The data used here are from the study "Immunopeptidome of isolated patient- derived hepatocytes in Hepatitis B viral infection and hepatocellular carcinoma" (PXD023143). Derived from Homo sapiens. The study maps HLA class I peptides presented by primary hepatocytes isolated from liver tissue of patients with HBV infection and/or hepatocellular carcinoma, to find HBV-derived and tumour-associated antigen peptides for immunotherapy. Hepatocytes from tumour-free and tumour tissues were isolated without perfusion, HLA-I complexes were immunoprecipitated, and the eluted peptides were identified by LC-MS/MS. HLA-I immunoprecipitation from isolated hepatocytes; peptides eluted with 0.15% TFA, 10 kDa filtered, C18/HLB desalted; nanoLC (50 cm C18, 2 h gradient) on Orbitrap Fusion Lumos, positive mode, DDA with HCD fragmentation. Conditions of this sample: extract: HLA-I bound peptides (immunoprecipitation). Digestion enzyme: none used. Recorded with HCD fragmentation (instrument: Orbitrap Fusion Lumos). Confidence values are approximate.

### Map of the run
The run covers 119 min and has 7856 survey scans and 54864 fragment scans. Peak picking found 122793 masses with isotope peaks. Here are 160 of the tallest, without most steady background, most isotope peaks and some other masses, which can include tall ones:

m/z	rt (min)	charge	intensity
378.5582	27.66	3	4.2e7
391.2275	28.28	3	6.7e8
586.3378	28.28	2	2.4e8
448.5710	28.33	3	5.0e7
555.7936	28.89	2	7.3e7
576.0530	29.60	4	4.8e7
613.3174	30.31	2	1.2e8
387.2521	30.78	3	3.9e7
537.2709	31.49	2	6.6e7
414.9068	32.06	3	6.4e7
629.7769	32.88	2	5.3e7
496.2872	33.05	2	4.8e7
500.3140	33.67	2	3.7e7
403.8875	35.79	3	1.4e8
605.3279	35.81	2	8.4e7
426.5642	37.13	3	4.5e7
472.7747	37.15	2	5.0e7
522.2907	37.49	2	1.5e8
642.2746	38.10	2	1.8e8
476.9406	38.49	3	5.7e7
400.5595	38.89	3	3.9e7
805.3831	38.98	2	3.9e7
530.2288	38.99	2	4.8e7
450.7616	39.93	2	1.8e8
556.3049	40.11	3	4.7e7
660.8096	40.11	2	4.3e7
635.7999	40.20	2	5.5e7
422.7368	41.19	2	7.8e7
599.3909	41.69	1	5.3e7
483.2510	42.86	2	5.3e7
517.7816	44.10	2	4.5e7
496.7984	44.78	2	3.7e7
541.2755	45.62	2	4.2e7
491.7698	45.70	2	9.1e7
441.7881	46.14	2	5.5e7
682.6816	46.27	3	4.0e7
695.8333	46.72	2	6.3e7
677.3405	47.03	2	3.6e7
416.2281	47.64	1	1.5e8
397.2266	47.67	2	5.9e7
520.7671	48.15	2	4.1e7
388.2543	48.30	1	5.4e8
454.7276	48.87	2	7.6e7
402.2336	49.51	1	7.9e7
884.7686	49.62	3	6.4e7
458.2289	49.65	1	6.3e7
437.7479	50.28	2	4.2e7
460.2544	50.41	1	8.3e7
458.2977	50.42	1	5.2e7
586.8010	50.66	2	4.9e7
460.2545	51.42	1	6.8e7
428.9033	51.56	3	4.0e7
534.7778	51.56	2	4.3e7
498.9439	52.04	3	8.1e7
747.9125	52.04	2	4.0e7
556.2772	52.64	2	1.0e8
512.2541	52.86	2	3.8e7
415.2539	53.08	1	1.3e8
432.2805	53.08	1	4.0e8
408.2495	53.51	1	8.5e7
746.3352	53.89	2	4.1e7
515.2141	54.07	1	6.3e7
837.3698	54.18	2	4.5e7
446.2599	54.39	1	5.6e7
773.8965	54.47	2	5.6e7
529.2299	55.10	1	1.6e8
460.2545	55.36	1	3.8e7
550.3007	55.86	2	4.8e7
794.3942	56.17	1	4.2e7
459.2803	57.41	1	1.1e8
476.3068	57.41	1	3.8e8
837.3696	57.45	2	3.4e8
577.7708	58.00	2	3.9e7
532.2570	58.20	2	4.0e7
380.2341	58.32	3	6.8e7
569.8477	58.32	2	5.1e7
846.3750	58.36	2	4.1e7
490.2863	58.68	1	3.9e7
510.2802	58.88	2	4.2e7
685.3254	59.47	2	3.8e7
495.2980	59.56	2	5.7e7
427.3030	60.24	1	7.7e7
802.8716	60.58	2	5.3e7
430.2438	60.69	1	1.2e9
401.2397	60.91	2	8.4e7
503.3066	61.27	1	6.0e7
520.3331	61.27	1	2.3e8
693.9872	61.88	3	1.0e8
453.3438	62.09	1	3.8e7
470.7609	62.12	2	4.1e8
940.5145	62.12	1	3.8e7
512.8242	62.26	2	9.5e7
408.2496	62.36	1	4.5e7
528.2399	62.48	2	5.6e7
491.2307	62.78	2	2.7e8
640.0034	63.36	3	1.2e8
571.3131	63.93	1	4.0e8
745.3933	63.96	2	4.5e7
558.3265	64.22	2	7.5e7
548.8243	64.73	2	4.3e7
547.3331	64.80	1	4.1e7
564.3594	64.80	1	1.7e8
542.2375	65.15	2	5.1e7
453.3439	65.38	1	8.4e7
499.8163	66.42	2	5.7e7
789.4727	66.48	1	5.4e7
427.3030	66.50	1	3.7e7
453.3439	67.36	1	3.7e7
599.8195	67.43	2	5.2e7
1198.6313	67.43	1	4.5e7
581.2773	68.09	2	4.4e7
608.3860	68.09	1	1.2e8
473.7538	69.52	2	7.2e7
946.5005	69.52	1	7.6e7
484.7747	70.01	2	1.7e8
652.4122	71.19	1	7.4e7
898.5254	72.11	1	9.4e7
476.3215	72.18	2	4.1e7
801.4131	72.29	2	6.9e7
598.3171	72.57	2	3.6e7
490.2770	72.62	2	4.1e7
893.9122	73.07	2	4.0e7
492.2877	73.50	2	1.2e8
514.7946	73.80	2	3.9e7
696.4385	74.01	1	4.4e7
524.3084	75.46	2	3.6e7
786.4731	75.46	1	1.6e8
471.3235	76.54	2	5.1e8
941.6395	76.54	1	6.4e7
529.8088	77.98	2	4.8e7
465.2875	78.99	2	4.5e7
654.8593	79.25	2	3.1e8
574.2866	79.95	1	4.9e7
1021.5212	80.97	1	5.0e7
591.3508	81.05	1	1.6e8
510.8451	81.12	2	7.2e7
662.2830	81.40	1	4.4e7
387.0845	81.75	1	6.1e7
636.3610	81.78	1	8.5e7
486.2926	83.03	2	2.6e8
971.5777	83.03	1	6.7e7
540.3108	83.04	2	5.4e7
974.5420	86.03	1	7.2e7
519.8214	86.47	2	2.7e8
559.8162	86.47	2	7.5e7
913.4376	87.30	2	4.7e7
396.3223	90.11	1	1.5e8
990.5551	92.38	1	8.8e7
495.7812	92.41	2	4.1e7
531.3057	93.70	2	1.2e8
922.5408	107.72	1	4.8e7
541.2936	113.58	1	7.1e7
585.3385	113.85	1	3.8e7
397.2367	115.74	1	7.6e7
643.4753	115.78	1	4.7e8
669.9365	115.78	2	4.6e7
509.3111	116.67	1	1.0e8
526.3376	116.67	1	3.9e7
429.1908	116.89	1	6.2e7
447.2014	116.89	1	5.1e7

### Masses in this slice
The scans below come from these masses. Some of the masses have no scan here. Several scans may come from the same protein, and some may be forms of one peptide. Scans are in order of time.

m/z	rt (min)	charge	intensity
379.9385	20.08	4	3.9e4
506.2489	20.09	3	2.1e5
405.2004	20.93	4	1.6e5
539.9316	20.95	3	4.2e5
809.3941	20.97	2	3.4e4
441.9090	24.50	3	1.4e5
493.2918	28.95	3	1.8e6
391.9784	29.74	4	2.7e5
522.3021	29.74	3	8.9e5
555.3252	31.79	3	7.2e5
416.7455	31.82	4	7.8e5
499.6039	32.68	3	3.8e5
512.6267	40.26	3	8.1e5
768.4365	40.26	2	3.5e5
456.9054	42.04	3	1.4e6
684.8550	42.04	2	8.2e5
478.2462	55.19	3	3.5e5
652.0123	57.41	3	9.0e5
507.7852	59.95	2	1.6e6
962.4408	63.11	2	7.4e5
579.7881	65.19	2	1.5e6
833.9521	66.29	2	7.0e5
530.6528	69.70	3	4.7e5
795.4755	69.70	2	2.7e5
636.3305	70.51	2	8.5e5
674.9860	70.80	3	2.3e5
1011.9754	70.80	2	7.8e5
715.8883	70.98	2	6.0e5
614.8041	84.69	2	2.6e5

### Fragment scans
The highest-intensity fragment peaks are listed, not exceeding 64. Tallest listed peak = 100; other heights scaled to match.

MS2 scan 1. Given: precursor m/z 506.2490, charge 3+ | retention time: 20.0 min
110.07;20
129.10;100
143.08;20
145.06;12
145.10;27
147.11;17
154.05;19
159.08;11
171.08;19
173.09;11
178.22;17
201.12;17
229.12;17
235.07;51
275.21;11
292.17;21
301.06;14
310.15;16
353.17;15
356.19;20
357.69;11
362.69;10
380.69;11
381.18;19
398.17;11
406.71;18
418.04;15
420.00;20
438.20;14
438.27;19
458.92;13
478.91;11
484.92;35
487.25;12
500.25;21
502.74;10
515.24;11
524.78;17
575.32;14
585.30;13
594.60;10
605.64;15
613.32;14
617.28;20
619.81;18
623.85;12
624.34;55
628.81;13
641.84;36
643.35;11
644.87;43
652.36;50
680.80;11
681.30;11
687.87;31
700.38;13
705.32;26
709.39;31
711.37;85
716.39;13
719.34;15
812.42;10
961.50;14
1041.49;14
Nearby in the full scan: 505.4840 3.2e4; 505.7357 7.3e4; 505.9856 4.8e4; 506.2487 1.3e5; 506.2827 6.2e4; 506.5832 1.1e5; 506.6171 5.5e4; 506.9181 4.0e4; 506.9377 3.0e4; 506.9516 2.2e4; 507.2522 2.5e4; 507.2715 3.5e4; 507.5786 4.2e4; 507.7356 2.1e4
Fragment annotation: 129.10 y1-H2O, 147.11 y1, 171.08 b2-CH4SO, 235.07 b2, 275.21 y2, 353.17 b6²⁺, 356.19 y6²⁺, 406.71 y7²⁺, 438.20 b8-H2O²⁺, 438.27 y3, 484.92 precursor-CH4SO³⁺, 500.25 precursor-H2O³⁺, 585.30 y10²⁺, 624.34 y5, 641.84 y11²⁺, 705.32 b6, 711.37 y6, 812.42 y7, 1041.49 y9
Proposed sequence: SM[Oxidation]IKNDTSGEYKK
Confidence in the match: firm, 99%
Not ruled out: n/a
From: Annexin A6 (ANXA6, P08133)

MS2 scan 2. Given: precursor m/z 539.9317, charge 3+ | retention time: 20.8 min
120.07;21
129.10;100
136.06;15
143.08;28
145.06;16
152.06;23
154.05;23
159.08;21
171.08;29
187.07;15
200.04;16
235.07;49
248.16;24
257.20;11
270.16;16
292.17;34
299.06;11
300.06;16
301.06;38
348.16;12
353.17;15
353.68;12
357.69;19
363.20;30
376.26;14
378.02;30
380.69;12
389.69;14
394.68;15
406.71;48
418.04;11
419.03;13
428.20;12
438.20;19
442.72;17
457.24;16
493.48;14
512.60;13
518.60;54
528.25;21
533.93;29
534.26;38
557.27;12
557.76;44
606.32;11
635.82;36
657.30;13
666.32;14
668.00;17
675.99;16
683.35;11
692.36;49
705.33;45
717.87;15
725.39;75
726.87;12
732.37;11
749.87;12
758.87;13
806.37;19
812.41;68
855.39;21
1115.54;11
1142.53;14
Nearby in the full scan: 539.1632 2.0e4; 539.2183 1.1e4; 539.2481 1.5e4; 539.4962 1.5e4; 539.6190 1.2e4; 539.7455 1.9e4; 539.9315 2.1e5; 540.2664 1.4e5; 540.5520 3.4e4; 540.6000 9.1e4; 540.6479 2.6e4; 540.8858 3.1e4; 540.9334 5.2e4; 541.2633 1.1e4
Relative to scan 1, this peptide measures about 101.05 Da heavier. The peaks in common include scan 1's b2, b6 and b6²⁺. Shifted by that mass, divided by the ion's charge: scan 1's y1 to 248.16 (y2 here), y2 to 376.26 (y3 here), y5 to 725.39 (y6 here), y6 to 812.41 (y7 here), y6²⁺ to 406.71 (y7²⁺ here).
Fragment annotation: 120.07 y1, 145.06 internal SG, 159.08 internal GE-CO, 171.08 b2-CH4SO, 187.07 internal GE, 235.07 b2, 248.16 y2, 257.20 internal KK, 270.16 y4²⁺, 292.17 internal YK, 348.16 b3, 353.17 b6²⁺, 363.20 y6²⁺, 376.26 y3, 394.68 b7-H2O²⁺, 406.71 y7²⁺, 438.20 b8-H2O²⁺, 457.24 y8²⁺, 518.60 precursor-CH4SO³⁺, 533.93 precursor-H2O³⁺, 534.26 precursor-NH3³⁺, 635.82 y11²⁺, 683.35 y12-H2O²⁺, 692.36 y12²⁺, 705.33 b6, 725.39 y6, 749.87 b13²⁺, 806.37 b7, 812.41 y7, 1142.53 y10
Proposed sequence: SM[Oxidation]IKNDTSGEYKKT
Confidence in the match: firm, 99%
Not ruled out: n/a
From: Annexin A6 (ANXA6, P08133)

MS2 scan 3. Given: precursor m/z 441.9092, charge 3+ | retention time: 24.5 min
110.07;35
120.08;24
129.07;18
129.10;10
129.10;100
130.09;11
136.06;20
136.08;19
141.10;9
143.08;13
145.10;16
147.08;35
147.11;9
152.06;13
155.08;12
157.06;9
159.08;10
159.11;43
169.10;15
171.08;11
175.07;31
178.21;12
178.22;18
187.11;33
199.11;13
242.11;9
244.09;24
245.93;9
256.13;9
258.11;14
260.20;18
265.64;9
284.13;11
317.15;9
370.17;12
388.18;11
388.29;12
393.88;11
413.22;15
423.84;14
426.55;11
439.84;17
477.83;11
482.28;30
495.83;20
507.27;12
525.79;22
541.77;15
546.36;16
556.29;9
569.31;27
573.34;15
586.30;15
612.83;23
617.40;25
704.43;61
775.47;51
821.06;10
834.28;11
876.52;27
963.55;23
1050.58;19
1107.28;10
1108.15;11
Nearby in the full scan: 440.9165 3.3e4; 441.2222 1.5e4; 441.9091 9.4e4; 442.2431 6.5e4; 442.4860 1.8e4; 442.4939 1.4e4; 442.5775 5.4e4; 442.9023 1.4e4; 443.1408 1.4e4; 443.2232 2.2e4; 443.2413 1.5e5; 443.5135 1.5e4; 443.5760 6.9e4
Fragment annotation: 159.11 a2, 169.10 b2-H2O, 187.11 b2, 256.13 b3-H2O, 260.20 y2, 317.15 internal ASAS, 388.29 y3, 482.28 y10²⁺, 525.79 y11²⁺, 546.36 y5, 569.31 y12²⁺, 612.83 y13²⁺, 617.40 y6, 704.43 y7, 775.47 y8, 876.52 y9, 963.55 y10, 1050.58 y11
Proposed sequence: VSSSSTASASAKKI
Confidence in the match: firm, 99%
Not ruled out: n/a
From: Hydroxyacyl-coenzyme A dehydrogenase, mitochondrial (HADH, Q16836)

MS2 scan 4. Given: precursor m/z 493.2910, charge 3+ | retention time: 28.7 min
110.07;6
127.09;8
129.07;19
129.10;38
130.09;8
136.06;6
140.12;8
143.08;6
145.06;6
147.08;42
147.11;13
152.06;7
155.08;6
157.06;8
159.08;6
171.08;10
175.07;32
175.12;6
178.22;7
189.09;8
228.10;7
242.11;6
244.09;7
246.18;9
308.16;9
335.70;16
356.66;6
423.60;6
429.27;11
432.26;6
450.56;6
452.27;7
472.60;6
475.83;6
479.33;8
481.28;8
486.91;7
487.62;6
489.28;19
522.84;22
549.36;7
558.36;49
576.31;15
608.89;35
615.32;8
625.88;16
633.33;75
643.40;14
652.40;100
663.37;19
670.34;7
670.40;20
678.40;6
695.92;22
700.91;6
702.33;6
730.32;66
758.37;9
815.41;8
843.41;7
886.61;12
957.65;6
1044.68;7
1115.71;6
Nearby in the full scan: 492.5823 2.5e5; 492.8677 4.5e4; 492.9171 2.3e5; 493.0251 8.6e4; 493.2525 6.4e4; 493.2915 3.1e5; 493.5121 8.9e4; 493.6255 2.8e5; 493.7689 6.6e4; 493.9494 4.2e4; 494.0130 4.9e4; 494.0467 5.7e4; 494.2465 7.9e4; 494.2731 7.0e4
Fragment annotation: 129.10 y1-H2O, 130.09 y1-NH3, 147.08 a2, 147.11 y1, 157.06 b2-H2O, 159.08 internal AS, 171.08 internal ST-H2O, 175.07 b2, 189.09 internal ST, 244.09 b3-H2O, 246.18 y2, 479.33 y9²⁺, 522.84 y10²⁺, 549.36 y11-H2O²⁺, 558.36 y11²⁺, 608.89 y12²⁺, 643.40 y13-H2O²⁺, 652.40 y13²⁺, 695.92 y14²⁺, 886.61 y8, 957.65 y9, 1044.68 y10, 1115.71 y11
Proposed sequence: SSSTASASAKKIIVK
Confidence in the match: firm, 99%
Not ruled out: n/a
From: Hydroxyacyl-coenzyme A dehydrogenase, mitochondrial (HADH, Q16836)

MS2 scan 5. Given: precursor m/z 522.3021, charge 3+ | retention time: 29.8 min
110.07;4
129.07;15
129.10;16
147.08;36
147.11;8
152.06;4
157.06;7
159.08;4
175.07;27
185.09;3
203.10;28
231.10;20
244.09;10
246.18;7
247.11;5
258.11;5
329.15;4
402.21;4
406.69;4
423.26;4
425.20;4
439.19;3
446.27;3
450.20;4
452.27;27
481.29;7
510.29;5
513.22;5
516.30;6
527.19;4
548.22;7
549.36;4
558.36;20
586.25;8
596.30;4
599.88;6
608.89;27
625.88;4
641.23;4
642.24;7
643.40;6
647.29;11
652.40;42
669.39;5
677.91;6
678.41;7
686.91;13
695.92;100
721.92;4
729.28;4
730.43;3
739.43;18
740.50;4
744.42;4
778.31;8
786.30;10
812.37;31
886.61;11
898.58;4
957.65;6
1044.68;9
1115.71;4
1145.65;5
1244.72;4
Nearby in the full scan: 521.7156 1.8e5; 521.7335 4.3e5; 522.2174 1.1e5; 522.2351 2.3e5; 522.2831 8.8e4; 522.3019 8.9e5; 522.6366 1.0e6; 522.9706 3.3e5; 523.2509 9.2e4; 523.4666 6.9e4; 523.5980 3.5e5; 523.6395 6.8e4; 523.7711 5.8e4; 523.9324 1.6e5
Compared with scan 4, the neutral mass is about 87.03 Da heavier. Recurring here: scan 4's y8, y9, y10, y11, y11²⁺, y12²⁺, y13²⁺ and y14²⁺.
Fragment annotation: 129.10 y1-H2O, 147.08 a2, 147.11 y1, 157.06 b2-H2O, 159.08 internal AS, 175.07 b2, 244.09 b3-H2O, 246.18 y2, 516.30 precursor-H2O³⁺, 549.36 y11-H2O²⁺, 558.36 y11²⁺, 599.88 y12-H2O²⁺, 608.89 y12²⁺, 643.40 y13-H2O²⁺, 652.40 y13²⁺, 686.91 y14-H2O²⁺, 695.92 y14²⁺, 730.43 y15-H2O²⁺, 739.43 y15²⁺, 886.61 y8, 957.65 y9, 1044.68 y10, 1115.71 y11
Proposed sequence: SSSSTASASAKKIIVK
Confidence in the match: firm, 99%
Not ruled out: n/a
From: Hydroxyacyl-coenzyme A dehydrogenase, mitochondrial (HADH, Q16836)
Likely interfering peptide: TESEGHHVF [z=2] - 231.10 b2, 402.21 y3, 596.30 y5, 778.31 b7, 812.37 y7

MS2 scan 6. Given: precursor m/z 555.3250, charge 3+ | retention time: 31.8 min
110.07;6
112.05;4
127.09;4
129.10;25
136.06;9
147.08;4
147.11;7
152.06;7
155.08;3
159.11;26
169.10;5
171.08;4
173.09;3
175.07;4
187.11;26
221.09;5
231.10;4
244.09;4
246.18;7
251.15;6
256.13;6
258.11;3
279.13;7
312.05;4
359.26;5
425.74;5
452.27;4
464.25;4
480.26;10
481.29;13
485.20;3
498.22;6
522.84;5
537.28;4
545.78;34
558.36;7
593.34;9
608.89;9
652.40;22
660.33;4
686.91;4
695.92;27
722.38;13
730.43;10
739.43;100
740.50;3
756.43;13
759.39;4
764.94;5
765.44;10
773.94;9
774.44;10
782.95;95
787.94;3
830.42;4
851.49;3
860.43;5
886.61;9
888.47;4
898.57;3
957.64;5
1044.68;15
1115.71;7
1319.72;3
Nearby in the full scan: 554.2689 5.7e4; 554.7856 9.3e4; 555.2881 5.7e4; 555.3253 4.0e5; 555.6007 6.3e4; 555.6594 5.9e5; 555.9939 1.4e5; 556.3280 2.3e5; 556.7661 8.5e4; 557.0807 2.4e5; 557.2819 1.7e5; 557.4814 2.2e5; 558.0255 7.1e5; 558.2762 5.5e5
Relative to scan 5, the neutral mass is about 99.07 Da heavier. Recurring here: that scan's y9, y10, y11, y11²⁺, y12²⁺, y13²⁺, y14²⁺ and y15²⁺.
Fragment annotation: 129.10 y1-H2O, 147.08 internal SS-CO, 147.11 y1, 155.08 internal TA-H2O, 159.11 a2, 169.10 b2-H2O, 173.09 internal TA, 175.07 internal SS, 187.11 b2, 246.18 y2, 256.13 b3-H2O, 359.26 y3, 522.84 y10²⁺, 558.36 y11²⁺, 608.89 y12²⁺, 652.40 y13²⁺, 686.91 y14-H2O²⁺, 695.92 y14²⁺, 730.43 y15-H2O²⁺, 739.43 y15²⁺, 773.94 y16-H2O²⁺, 774.44 y16-H2O²⁺ M+1, 782.95 y16²⁺, 886.61 y8, 957.64 y9, 1044.68 y10, 1115.71 y11
Proposed sequence: VSSSSTASASAKKIIVK
Confidence in the match: firm, 99%
Not ruled out: n/a
From: Hydroxyacyl-coenzyme A dehydrogenase, mitochondrial (HADH, Q16836)

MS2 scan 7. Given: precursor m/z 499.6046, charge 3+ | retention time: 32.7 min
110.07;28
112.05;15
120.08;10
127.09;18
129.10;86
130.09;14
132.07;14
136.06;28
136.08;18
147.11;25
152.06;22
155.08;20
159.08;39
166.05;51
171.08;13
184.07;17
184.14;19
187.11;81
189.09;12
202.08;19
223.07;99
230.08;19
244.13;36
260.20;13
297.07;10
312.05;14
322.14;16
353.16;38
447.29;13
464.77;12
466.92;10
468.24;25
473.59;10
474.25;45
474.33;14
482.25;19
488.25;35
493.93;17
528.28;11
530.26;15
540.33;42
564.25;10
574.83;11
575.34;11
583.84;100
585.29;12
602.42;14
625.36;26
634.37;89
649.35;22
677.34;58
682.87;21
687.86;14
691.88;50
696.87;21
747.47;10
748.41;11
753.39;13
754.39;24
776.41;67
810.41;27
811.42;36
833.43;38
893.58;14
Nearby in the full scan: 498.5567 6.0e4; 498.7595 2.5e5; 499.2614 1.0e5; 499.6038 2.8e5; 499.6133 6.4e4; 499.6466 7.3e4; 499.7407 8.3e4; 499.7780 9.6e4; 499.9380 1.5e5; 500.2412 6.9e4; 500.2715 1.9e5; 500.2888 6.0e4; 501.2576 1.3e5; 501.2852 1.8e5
Fragment annotation: 129.10 y1-H2O, 130.09 y1-NH3, 136.08 imm Y, 147.11 y1, 202.08 a2, 230.08 b2, 260.20 y2, 447.29 y7²⁺, 474.33 y4, 493.93 precursor-NH3³⁺, 540.33 y9²⁺, 574.83 y10-H2O²⁺, 575.34 y10-NH3²⁺, 583.84 y10²⁺, 602.42 y5, 625.36 y11-H2O²⁺, 634.37 y11²⁺, 682.87 y12-H2O²⁺, 691.88 y12²⁺, 893.58 y7
Proposed sequence: NDTSGEYKKTLLK
Confidence in the match: firm, 99%
Not ruled out: n/a
From: Annexin A6 (ANXA6, P08133)

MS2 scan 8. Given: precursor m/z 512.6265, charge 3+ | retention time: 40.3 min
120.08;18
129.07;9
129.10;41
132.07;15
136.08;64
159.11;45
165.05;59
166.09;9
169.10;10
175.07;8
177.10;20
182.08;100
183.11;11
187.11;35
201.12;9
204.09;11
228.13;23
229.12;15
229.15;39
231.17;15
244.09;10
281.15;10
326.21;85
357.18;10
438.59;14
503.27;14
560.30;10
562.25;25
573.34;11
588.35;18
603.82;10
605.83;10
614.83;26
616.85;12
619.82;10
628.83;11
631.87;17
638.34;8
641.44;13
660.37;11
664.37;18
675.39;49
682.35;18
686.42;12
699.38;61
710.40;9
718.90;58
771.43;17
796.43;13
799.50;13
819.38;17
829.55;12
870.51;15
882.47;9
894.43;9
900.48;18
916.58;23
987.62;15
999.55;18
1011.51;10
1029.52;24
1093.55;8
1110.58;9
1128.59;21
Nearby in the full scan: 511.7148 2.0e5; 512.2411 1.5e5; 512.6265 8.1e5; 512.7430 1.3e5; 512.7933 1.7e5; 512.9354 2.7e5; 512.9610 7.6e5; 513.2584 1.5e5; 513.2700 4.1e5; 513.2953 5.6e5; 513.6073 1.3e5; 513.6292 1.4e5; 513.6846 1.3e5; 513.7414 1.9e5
Against scan 6, the neutral mass is about 128.10 Da lighter. The peaks in common include scan 6's b2. Moved by the same mass, divided by the ion's charge: scan 6's y3 to 231.17 (y2 here), y9 to 829.55 (y8 here), y10 to 916.58 (y9 here), y11 to 987.62 (y10 here), y13²⁺ to 588.35 (y12²⁺ here).
Fragment annotation: 159.11 a2, 169.10 b2-H2O, 187.11 b2, 231.17 y2, 588.35 y12²⁺, 631.87 y13²⁺, 675.39 y14²⁺, 718.90 y15²⁺, 829.55 y8, 916.58 y9, 987.62 y10
Proposed sequence: VSSSSTASASAKKIIV
Confidence in the match: firm, 99%
Not ruled out: n/a
From: Hydroxyacyl-coenzyme A dehydrogenase, mitochondrial (HADH, Q16836)

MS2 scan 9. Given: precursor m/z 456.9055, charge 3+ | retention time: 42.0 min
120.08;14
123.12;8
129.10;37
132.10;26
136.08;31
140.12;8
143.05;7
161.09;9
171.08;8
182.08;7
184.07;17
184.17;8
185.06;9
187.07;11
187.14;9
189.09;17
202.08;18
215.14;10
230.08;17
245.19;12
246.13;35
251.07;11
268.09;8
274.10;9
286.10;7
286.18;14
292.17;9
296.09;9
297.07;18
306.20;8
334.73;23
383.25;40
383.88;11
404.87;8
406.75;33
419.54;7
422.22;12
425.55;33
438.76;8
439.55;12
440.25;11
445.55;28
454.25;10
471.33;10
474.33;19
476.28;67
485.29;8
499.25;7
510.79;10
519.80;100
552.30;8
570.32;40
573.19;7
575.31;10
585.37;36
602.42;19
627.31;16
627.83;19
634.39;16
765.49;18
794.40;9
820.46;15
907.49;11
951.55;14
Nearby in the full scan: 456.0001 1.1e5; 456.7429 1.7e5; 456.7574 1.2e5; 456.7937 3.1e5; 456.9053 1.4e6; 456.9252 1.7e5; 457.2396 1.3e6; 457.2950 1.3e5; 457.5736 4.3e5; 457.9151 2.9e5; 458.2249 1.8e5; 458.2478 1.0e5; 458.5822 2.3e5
Relative to scan 7, this peptide measures about 128.10 Da lighter. The peaks in common include that scan's b2. Moved by the same mass, divided by the ion's charge: scan 7's y2 to 132.10 (y1 here), y5 to 474.33 (y4 here), y7 to 765.49 (y6 here), y7²⁺ to 383.25 (y6²⁺ here), y9²⁺ to 476.28 (y8²⁺ here).
Fragment annotation: 132.10 y1, 136.08 imm Y, 161.09 internal TS-CO, 171.08 internal TS-H2O, 187.07 internal GE, 187.14 internal TL-CO, 189.09 internal TS, 202.08 a2, 215.14 internal TL, 230.08 b2, 245.19 y2, 274.10 internal SGE, 292.17 internal YK, 383.25 y6²⁺, 438.76 y7-H2O²⁺, 471.33 internal KKTL, 474.33 y4, 476.28 y8²⁺, 510.79 y9-H2O²⁺, 519.80 y9²⁺, 570.32 y10²⁺, 602.42 y5, 627.83 y11²⁺, 765.49 y6, 951.55 y8
Proposed sequence: NDTSGEYKKTLL
Confidence in the match: firm, 99%
Not ruled out: n/a
From: Annexin A6 (ANXA6, P08133)

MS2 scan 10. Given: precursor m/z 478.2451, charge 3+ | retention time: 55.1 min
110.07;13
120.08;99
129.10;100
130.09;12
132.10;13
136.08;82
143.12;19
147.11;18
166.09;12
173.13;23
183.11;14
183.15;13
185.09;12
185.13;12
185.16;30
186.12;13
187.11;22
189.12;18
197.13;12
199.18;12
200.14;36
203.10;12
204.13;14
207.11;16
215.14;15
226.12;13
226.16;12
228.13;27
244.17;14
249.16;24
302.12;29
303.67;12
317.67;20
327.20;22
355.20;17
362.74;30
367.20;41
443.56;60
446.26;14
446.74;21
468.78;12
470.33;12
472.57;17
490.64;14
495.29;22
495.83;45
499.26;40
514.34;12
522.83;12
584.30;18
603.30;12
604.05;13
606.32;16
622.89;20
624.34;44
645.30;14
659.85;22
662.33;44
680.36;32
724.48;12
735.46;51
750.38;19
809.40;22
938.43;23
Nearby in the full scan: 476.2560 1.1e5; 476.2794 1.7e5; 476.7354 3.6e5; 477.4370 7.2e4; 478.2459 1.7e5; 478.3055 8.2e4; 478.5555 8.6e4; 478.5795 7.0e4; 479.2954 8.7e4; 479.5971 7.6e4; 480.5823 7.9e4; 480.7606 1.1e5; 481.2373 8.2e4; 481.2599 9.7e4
Fragment annotation: 120.08 imm F, 129.10 y1-H2O, 130.09 y1-NH3, 136.08 imm Y, 147.11 y1, 186.12 y2-H2O, 187.11 y2-NH3, 200.14 a2, 204.13 y2, 228.13 b2, 303.67 y5-H2O²⁺, 367.20 y3, 472.57 precursor-NH3³⁺, 495.29 y4, 499.26 b4, 603.30 y9²⁺, 606.32 y5-H2O, 624.34 y5, 645.30 b5-NH3, 659.85 y10²⁺, 662.33 b5, 809.40 b6, 938.43 b7
Proposed sequence: NLRDYFEKYGK
Confidence in the match: firm, 99%
Not ruled out: n/a
From: Heterogeneous nuclear ribonucleoprotein A3 (HNRNPA3, P51991)

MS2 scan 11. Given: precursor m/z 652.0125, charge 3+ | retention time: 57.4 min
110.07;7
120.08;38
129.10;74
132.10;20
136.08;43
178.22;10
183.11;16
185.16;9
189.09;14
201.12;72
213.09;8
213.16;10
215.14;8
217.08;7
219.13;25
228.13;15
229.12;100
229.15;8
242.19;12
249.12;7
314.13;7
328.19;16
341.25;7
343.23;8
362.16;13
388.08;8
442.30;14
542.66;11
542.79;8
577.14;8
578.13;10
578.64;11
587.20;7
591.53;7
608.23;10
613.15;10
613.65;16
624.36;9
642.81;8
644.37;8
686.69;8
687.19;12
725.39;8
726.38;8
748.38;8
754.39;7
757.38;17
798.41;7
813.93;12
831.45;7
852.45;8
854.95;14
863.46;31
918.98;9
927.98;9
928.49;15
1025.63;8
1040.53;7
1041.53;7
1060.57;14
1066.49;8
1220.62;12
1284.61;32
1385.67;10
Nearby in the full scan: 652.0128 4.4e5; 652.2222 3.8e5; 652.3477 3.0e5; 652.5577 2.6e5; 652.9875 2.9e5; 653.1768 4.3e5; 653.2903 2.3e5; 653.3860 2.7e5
Fragment annotation: 120.08 imm F, 132.10 y1, 185.16 internal VI-CO, 189.09 internal TS, 201.12 a2, 213.16 internal VI, 217.08 internal ES, 219.13 y2, 229.12 b2, 242.19 internal IK, 249.12 internal TF, 328.19 b3, 341.25 internal VIK, 343.23 internal IKT, 442.30 internal VIKT, 542.79 b10-H2O²⁺, 642.81 y11²⁺, 725.39 y13-CH4SO²⁺, 748.38 y13-H2O²⁺, 757.38 y13²⁺, 813.93 y14²⁺, 831.45 y15-CH4SO²⁺, 852.45 y7, 854.95 y15-NH3²⁺, 863.46 y15²⁺, 918.98 y16-H2O²⁺, 927.98 y16²⁺, 928.49 y16²⁺ M+1, 1040.53 y9, 1041.53 y9 M+1, 1220.62 y11-CH4SO, 1284.61 y11, 1385.67 y12
Proposed sequence: VEVIKTPM[Oxidation]TSQKTFESL
Confidence in the match: firm, 99%
Not ruled out: n/a
From: Hydroxyacyl-coenzyme A dehydrogenase, mitochondrial (HADH, Q16836)

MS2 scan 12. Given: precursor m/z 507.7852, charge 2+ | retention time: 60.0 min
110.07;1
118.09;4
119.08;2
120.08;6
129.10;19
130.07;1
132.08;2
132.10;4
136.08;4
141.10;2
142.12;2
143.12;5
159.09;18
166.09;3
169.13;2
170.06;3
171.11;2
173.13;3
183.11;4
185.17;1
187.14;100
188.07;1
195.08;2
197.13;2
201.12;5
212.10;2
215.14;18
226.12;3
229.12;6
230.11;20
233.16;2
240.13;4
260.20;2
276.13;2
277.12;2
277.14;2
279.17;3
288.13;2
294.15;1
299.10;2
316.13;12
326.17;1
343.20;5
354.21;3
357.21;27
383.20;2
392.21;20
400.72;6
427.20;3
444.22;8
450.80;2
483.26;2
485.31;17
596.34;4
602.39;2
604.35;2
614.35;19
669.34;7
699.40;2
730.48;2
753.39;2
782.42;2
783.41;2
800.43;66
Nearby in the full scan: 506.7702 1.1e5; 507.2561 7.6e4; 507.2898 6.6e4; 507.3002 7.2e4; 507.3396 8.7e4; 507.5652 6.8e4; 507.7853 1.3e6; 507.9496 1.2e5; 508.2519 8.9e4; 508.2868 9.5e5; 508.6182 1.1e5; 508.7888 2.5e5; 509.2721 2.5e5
Fragment annotation: 132.10 y1, 159.09 imm W, 187.14 a2, 197.13 b2-H2O, 215.14 b2, 226.12 internal PGA, 288.13 internal WE-CO, 316.13 internal WE, 354.21 internal KPGA, 357.21 y4, 392.21 y7-NH3²⁺, 400.72 y7²⁺, 444.22 internal WEK, 485.31 y5, 596.34 y6-H2O, 614.35 y6, 782.42 y7-H2O, 783.41 y7-NH3, 800.43 y7
Proposed sequence: TLWEKPGAI
Confidence in the match: firm, 99%
Not ruled out: n/a
From: L-serine dehydratase/L-threonine deaminase (SDS, P20132)

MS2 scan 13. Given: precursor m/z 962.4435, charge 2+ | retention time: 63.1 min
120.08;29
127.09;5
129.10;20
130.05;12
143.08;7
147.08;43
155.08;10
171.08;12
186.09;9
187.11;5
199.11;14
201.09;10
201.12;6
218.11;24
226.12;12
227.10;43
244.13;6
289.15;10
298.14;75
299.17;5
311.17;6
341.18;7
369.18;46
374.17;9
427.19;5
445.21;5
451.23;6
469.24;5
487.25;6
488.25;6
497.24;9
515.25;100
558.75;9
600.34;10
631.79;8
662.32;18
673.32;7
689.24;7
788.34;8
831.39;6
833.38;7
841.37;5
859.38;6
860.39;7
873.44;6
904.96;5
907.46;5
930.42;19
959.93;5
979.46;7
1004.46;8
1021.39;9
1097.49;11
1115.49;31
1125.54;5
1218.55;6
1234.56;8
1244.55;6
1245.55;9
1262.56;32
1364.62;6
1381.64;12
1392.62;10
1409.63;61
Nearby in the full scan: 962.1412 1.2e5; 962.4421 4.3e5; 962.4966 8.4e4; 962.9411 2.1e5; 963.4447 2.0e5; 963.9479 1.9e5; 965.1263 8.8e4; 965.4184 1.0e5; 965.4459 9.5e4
Fragment annotation: 120.08 imm F, 130.05 y1-NH3, 143.08 internal AA, 147.08 y1, 186.09 internal GQ, 199.11 internal PE-CO, 201.09 y2-NH3, 201.12 internal LS, 218.11 y2, 227.10 internal PE, 289.15 y3, 298.14 internal PEA, 369.18 internal PEAA, 374.17 internal FPE, 445.21 internal FPEA, 497.24 y5-H2O, 515.25 y5, 631.79 b13²⁺, 662.32 y6, 673.32 b7, 788.34 b8, 831.39 a9, 841.37 b9-H2O, 859.38 b9, 860.39 b9 M+1, 930.42 b10, 1097.49 b12-H2O, 1115.49 b12, 1244.55 b13-H2O, 1245.55 b13-H2O M+1, 1262.56 b13, 1381.64 a14, 1392.62 b14-NH3, 1409.63 b14
Proposed sequence: KLSGGDDDAAGQFFPEAAQ
Confidence in the match: firm, 99%
Not ruled out: n/a
From: Annexin A6 (ANXA6, P08133)

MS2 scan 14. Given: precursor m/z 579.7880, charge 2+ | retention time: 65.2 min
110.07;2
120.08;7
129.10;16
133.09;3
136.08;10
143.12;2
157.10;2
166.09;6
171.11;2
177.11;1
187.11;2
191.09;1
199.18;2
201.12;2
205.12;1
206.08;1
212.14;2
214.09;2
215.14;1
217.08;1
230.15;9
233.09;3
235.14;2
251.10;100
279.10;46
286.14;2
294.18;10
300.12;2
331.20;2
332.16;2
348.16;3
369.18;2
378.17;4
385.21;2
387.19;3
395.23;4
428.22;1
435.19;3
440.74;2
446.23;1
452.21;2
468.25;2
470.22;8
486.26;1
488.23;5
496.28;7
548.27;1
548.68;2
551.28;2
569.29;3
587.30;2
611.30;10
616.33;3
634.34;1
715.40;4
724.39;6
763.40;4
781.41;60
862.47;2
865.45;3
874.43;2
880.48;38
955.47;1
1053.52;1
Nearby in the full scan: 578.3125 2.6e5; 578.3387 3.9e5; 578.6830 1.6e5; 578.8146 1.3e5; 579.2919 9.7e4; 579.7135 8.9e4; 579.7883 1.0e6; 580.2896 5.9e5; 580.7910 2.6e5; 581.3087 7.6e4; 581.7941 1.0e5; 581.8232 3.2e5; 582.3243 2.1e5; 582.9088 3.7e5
Fragment annotation: 120.08 imm F, 129.10 internal VG-CO, 136.08 imm Y, 143.12 internal GL-CO, 157.10 internal VG, 166.09 y1, 171.11 internal GL, 212.14 internal TK-H2O, 217.08 internal DT, 230.15 internal TK, 251.10 a2, 279.10 b2, 286.14 internal GLD, 294.18 y2, 331.20 internal TTK, 378.17 b3, 385.21 internal VGLD, 387.19 internal GLDT, 395.23 y3, 435.19 b4, 440.74 y8²⁺, 446.23 internal DTTK, 496.28 y4, 548.27 b5, 611.30 y5, 724.39 y6, 763.40 y7-H2O, 781.41 y7, 862.47 y8-H2O, 880.48 y8
Proposed sequence: DYVGLDTTKF
Confidence in the match: firm, 99%
Not ruled out: n/a
From: Hydroxyacyl-coenzyme A dehydrogenase, mitochondrial (HADH, Q16836)

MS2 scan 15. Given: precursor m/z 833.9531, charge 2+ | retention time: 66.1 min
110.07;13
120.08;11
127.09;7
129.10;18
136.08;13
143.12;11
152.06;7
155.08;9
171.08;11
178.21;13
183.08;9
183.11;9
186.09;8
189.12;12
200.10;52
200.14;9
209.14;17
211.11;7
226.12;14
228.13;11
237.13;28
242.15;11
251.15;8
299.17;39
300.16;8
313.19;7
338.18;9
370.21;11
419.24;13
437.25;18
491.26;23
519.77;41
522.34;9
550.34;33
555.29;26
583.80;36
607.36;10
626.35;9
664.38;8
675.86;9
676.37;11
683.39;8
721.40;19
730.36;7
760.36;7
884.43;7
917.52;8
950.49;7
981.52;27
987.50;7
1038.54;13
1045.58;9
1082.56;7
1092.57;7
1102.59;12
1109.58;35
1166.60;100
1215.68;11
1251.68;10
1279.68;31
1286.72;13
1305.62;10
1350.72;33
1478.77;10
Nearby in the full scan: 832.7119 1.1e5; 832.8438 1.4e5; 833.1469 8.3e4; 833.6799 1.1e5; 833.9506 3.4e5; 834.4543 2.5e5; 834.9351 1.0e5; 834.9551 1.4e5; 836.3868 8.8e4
Fragment annotation: 110.07 imm H, 186.09 internal GAG, 189.12 y2, 200.10 internal AQ, 200.14 internal QV-CO, 209.14 a2, 228.13 internal QV, 237.13 b2, 242.15 internal AGI, 299.17 y3-H2O, 300.16 y3-NH3, 313.19 internal IAQ, 338.18 b3, 370.21 y4-H2O, 419.24 b4-H2O, 437.25 b4, 491.26 b10²⁺, 519.77 b11²⁺, 522.34 a5, 550.34 b5, 555.29 b12²⁺, 583.80 b13²⁺, 607.36 b6, 664.38 b7, 675.86 b15²⁺, 676.37 b15²⁺ M+1, 721.40 b8, 917.52 b10-CH4SO, 981.52 b10, 1038.54 b11, 1045.58 b12-CH4SO, 1109.58 b12, 1166.60 b13, 1215.68 b14-CH4SO, 1251.68 a14, 1279.68 b14, 1286.72 b15-CH4SO, 1350.72 b15
Proposed sequence: HVTVIGGGLM[Oxidation]GAGIAQVA
Confidence in the match: firm, 99%
Not ruled out: n/a
From: Hydroxyacyl-coenzyme A dehydrogenase, mitochondrial (HADH, Q16836)

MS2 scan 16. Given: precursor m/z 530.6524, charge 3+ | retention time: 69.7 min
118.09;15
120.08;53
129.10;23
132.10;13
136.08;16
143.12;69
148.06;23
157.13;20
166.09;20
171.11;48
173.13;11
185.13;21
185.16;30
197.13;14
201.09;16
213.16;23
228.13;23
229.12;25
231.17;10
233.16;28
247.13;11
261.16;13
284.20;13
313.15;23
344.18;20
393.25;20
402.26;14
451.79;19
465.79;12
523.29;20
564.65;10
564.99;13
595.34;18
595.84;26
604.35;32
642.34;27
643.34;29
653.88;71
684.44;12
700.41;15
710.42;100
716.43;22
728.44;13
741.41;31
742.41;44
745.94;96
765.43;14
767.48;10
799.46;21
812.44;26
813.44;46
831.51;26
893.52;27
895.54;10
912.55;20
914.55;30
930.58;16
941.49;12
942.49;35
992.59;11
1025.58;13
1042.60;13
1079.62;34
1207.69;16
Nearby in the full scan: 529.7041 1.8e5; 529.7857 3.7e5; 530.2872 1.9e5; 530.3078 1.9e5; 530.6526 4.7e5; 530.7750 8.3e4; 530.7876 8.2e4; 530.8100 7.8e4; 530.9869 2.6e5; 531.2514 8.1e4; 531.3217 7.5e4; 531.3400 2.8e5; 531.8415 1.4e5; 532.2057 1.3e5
Fragment annotation: 120.08 imm F, 143.12 a2, 157.13 internal AI-CO, 166.09 y1, 171.11 b2, 185.13 internal AI, 185.16 internal IV-CO, 213.16 internal IV, 228.13 internal VQ, 233.16 internal LF-CO, 261.16 internal LF, 284.20 b3, 313.15 y2, 523.29 y4, 595.34 y10-H2O²⁺, 595.84 y10-NH3²⁺, 604.35 y10²⁺, 653.88 y11²⁺, 710.42 y12²⁺, 745.94 y13²⁺, 765.43 y6, 893.52 y7, 992.59 y8, 1079.62 y9, 1207.69 y10
Proposed sequence: VAIVQSVKNKPLFF
Confidence in the match: firm, 99%
Not ruled out: n/a
From: Annexin A6 (ANXA6, P08133)

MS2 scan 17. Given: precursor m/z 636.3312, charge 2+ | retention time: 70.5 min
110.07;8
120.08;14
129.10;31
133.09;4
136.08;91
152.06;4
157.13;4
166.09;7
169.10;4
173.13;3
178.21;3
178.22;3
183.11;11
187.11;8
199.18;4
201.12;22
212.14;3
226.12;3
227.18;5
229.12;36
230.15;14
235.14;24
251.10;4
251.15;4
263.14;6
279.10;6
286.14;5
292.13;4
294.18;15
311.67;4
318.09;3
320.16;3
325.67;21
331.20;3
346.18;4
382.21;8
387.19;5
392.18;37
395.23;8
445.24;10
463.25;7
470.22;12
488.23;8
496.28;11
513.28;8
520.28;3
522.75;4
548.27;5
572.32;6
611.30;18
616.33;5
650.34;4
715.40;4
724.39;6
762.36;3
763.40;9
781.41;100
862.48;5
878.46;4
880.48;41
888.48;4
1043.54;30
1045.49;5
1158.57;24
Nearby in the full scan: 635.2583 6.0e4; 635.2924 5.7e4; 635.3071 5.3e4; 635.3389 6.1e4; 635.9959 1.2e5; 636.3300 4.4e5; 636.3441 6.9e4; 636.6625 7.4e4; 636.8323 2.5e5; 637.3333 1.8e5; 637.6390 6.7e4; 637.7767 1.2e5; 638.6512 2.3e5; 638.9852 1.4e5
Relative to scan 14, the neutral mass is about 113.09 Da heavier. Shared peaks include scan 14's y1, y2, y3, y4, y5, y6, y7 and y8. Shifted by that mass: scan 14's b2 to 392.18 (b3 here), b4 to 548.27 (b5 here).
Fragment annotation: 120.08 imm F, 136.08 imm Y, 166.09 y1, 201.12 a2, 212.14 internal TK-H2O, 229.12 b2, 230.15 internal TK, 235.14 internal YV-CO, 251.10 internal DY-CO, 263.14 internal YV, 279.10 internal DY, 286.14 internal GLD, 294.18 y2, 320.16 internal YVG, 331.20 internal TTK, 387.19 internal GLDT, 392.18 b3, 395.23 y3, 496.28 y4, 520.28 a5, 548.27 b5, 611.30 y5, 724.39 y6, 763.40 y7-H2O, 781.41 y7, 880.48 y8, 1043.54 y9, 1158.57 y10
Proposed sequence: LDYVGLDTTKF
Confidence in the match: firm, 99%
Not ruled out: n/a
From: Hydroxyacyl-coenzyme A dehydrogenase, mitochondrial (HADH, Q16836)

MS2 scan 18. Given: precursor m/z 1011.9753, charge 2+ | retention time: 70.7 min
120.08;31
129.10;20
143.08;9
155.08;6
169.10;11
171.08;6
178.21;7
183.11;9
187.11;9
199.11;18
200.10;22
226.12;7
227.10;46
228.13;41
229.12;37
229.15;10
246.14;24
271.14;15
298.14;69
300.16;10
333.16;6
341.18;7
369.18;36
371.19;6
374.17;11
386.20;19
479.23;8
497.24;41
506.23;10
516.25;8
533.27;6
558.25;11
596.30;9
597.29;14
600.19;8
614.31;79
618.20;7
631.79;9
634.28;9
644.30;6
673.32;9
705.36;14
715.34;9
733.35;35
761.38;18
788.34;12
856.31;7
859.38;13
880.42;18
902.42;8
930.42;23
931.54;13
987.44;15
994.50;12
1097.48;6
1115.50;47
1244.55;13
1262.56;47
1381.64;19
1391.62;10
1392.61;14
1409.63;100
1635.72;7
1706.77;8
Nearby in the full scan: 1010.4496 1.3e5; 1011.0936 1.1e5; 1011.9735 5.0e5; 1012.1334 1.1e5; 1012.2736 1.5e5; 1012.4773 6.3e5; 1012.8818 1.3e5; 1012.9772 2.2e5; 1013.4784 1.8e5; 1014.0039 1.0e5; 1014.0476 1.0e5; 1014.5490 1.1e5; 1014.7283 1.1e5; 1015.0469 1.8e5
Relative to scan 13, the neutral mass is about 99.06 Da heavier. The peaks in common include scan 13's b7, b8, b9, b10, b12, b13, b13²⁺ and b14. Moved by the same mass: scan 13's y1 to 246.14 (y2 here), y5 to 614.31 (y6 here), y6 to 761.38 (y7 here).
Fragment annotation: 120.08 imm F, 143.08 internal AA, 199.11 internal PE-CO, 200.10 internal AQ, 227.10 internal PE, 228.13 y2-H2O, 229.12 y2-NH3, 246.14 y2, 271.14 internal AAQ, 298.14 internal PEA, 300.16 y3-NH3, 333.16 internal GQF, 369.18 internal PEAA, 371.19 y4-NH3, 374.17 internal FPE, 497.24 internal PEAAQ, 558.25 b12²⁺, 596.30 y6-H2O, 597.29 y6-NH3, 614.31 y6, 631.79 b13²⁺, 673.32 b7, 761.38 y7, 788.34 b8, 859.38 b9, 902.42 a10, 930.42 b10, 987.44 b11, 1097.48 b12-H2O, 1115.50 b12, 1244.55 b13-H2O, 1262.56 b13, 1381.64 a14, 1391.62 b14-H2O, 1392.61 b14-NH3, 1409.63 b14, 1635.72 b16, 1706.77 b17
Proposed sequence: KLSGGDDDAAGQFFPEAAQV
Confidence in the match: firm, 99%
Not ruled out: n/a
From: Annexin A6 (ANXA6, P08133)

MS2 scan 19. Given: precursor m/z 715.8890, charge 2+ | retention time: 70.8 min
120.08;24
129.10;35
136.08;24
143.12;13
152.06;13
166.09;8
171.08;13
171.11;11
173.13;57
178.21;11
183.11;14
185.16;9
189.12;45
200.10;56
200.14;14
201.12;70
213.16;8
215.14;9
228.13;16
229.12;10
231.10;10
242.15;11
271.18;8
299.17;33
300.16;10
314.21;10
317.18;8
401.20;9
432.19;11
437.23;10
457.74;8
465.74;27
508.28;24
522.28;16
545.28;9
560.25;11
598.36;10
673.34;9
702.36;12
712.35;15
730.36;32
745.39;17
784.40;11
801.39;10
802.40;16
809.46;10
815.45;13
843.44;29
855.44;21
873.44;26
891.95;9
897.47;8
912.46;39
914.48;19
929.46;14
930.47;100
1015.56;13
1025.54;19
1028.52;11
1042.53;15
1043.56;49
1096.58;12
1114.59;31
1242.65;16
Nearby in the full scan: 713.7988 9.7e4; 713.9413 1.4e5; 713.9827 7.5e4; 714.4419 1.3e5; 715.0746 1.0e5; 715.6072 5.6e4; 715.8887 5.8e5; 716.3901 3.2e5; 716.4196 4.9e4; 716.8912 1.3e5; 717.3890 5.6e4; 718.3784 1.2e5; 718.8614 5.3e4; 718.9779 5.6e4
Compared with scan 15, the neutral mass is about 236.13 Da lighter. Recurring here: scan 15's y2. Moved by the same mass: scan 15's b4 to 201.12 (b2 here), b5 to 314.21 (b3 here), b10 to 745.39 (b8 here), b12 to 873.44 (b10 here), b13 to 930.47 (b11 here).
Fragment annotation: 171.11 y2-H2O, 173.13 a2, 183.11 b2-H2O, 185.16 internal VI-CO, 189.12 y2, 200.10 internal AQ, 200.14 internal QV-CO, 201.12 b2, 213.16 internal VI, 228.13 internal QV, 242.15 internal AGI, 299.17 y3-H2O, 300.16 y3-NH3, 314.21 b3, 317.18 y3, 598.36 b7, 745.39 b8, 784.40 b9-H2O, 809.46 b10-CH4SO, 855.44 b10-H2O, 873.44 b10, 912.46 b11-H2O, 930.47 b11, 1015.56 a12, 1025.54 b12-H2O, 1043.56 b12, 1096.58 b13-H2O, 1114.59 b13, 1242.65 b14
Proposed sequence: TVIGGGLM[Oxidation]GAGIAQVA
Confidence in the match: firm, 99%
Not ruled out: n/a
From: Hydroxyacyl-coenzyme A dehydrogenase, mitochondrial (HADH, Q16836)

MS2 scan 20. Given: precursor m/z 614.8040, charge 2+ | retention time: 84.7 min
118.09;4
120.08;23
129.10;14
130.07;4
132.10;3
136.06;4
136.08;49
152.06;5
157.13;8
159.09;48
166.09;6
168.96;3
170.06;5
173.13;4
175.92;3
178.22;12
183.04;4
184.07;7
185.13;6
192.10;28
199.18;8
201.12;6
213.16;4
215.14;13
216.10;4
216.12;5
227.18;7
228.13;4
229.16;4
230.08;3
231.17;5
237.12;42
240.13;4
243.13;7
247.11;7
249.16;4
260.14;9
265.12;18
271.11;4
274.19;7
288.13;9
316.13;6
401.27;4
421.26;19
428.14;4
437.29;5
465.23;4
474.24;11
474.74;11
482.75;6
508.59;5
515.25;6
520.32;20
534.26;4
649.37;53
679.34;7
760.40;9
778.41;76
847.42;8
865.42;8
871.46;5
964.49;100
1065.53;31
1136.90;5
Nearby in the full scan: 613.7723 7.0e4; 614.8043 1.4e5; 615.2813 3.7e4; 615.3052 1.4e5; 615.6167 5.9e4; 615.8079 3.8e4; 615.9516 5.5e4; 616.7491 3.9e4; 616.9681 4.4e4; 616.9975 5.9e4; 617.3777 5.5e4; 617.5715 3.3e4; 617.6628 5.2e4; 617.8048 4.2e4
Fragment annotation: 118.09 y1, 120.08 imm F, 136.08 imm Y, 159.09 imm W, 237.12 a2, 247.11 b2-H2O, 260.14 internal TW-CO, 265.12 b2, 274.19 y2, 288.13 internal TW, 316.13 internal WE, 421.26 y3, 474.24 y7-NH3²⁺, 474.74 y7-NH3²⁺ M+1, 482.75 y7²⁺, 520.32 y4, 649.37 y5, 760.40 y6-H2O, 778.41 y6, 964.49 y7, 1065.53 y8
Proposed sequence: YTWEEVFRV
Confidence in the match: firm, 99%
Not ruled out: n/a
From: PAS domain-containing serine/threonine-protein kinase (PASK, Q96RG2)

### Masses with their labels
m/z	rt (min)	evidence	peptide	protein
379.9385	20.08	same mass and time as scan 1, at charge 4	SM[Oxidation]IKNDTSGEYKK	ANXA6
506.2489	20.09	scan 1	SM[Oxidation]IKNDTSGEYKK	ANXA6
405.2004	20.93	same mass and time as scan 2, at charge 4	SM[Oxidation]IKNDTSGEYKKT	ANXA6
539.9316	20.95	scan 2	SM[Oxidation]IKNDTSGEYKKT	ANXA6
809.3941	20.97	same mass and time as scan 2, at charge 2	SM[Oxidation]IKNDTSGEYKKT	ANXA6
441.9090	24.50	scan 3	VSSSSTASASAKKI	HADH
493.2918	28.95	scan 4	SSSTASASAKKIIVK	HADH
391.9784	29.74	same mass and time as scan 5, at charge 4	SSSSTASASAKKIIVK	HADH
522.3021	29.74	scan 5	SSSSTASASAKKIIVK	HADH
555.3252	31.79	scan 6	VSSSSTASASAKKIIVK	HADH
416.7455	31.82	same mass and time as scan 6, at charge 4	VSSSSTASASAKKIIVK	HADH
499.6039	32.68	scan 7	NDTSGEYKKTLLK	ANXA6
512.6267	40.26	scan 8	VSSSSTASASAKKIIV	HADH
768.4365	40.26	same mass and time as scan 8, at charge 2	VSSSSTASASAKKIIV	HADH
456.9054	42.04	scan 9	NDTSGEYKKTLL	ANXA6
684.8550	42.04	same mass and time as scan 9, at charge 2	NDTSGEYKKTLL	ANXA6
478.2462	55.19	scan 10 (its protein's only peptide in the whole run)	NLRDYFEKYGK	HNRNPA3 (rests on one peptide)
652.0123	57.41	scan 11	VEVIKTPM[Oxidation]TSQKTFESL	HADH
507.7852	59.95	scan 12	TLWEKPGAI	SDS
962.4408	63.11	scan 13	KLSGGDDDAAGQFFPEAAQ	ANXA6
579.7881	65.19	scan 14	DYVGLDTTKF	HADH
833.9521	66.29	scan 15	HVTVIGGGLM[Oxidation]GAGIAQVA	HADH
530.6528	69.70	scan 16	VAIVQSVKNKPLFF	ANXA6
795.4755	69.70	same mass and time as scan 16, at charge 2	VAIVQSVKNKPLFF	ANXA6
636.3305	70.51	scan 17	LDYVGLDTTKF	HADH
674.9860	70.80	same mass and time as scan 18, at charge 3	KLSGGDDDAAGQFFPEAAQV	ANXA6
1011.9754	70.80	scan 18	KLSGGDDDAAGQFFPEAAQV	ANXA6
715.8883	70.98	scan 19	TVIGGGLM[Oxidation]GAGIAQVA	HADH
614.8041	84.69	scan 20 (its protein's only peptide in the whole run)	YTWEEVFRV	PASK (rests on one peptide)

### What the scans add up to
- Scans 1, 2, 7, 9, 13, 16 and 18: 7 peptides of Annexin A6 (ANXA6, P08133). These scans cover residues 303-338 and 591-604 of its 673 residues.
- Scans 3, 4, 5, 6, 8, 11, 14, 15, 17 and 19: 10 peptides of Hydroxyacyl-coenzyme A dehydrogenase, mitochondrial (HADH, Q16836). These scans cover residues 12-46, 181-197 and 262-272 of its 314 residues.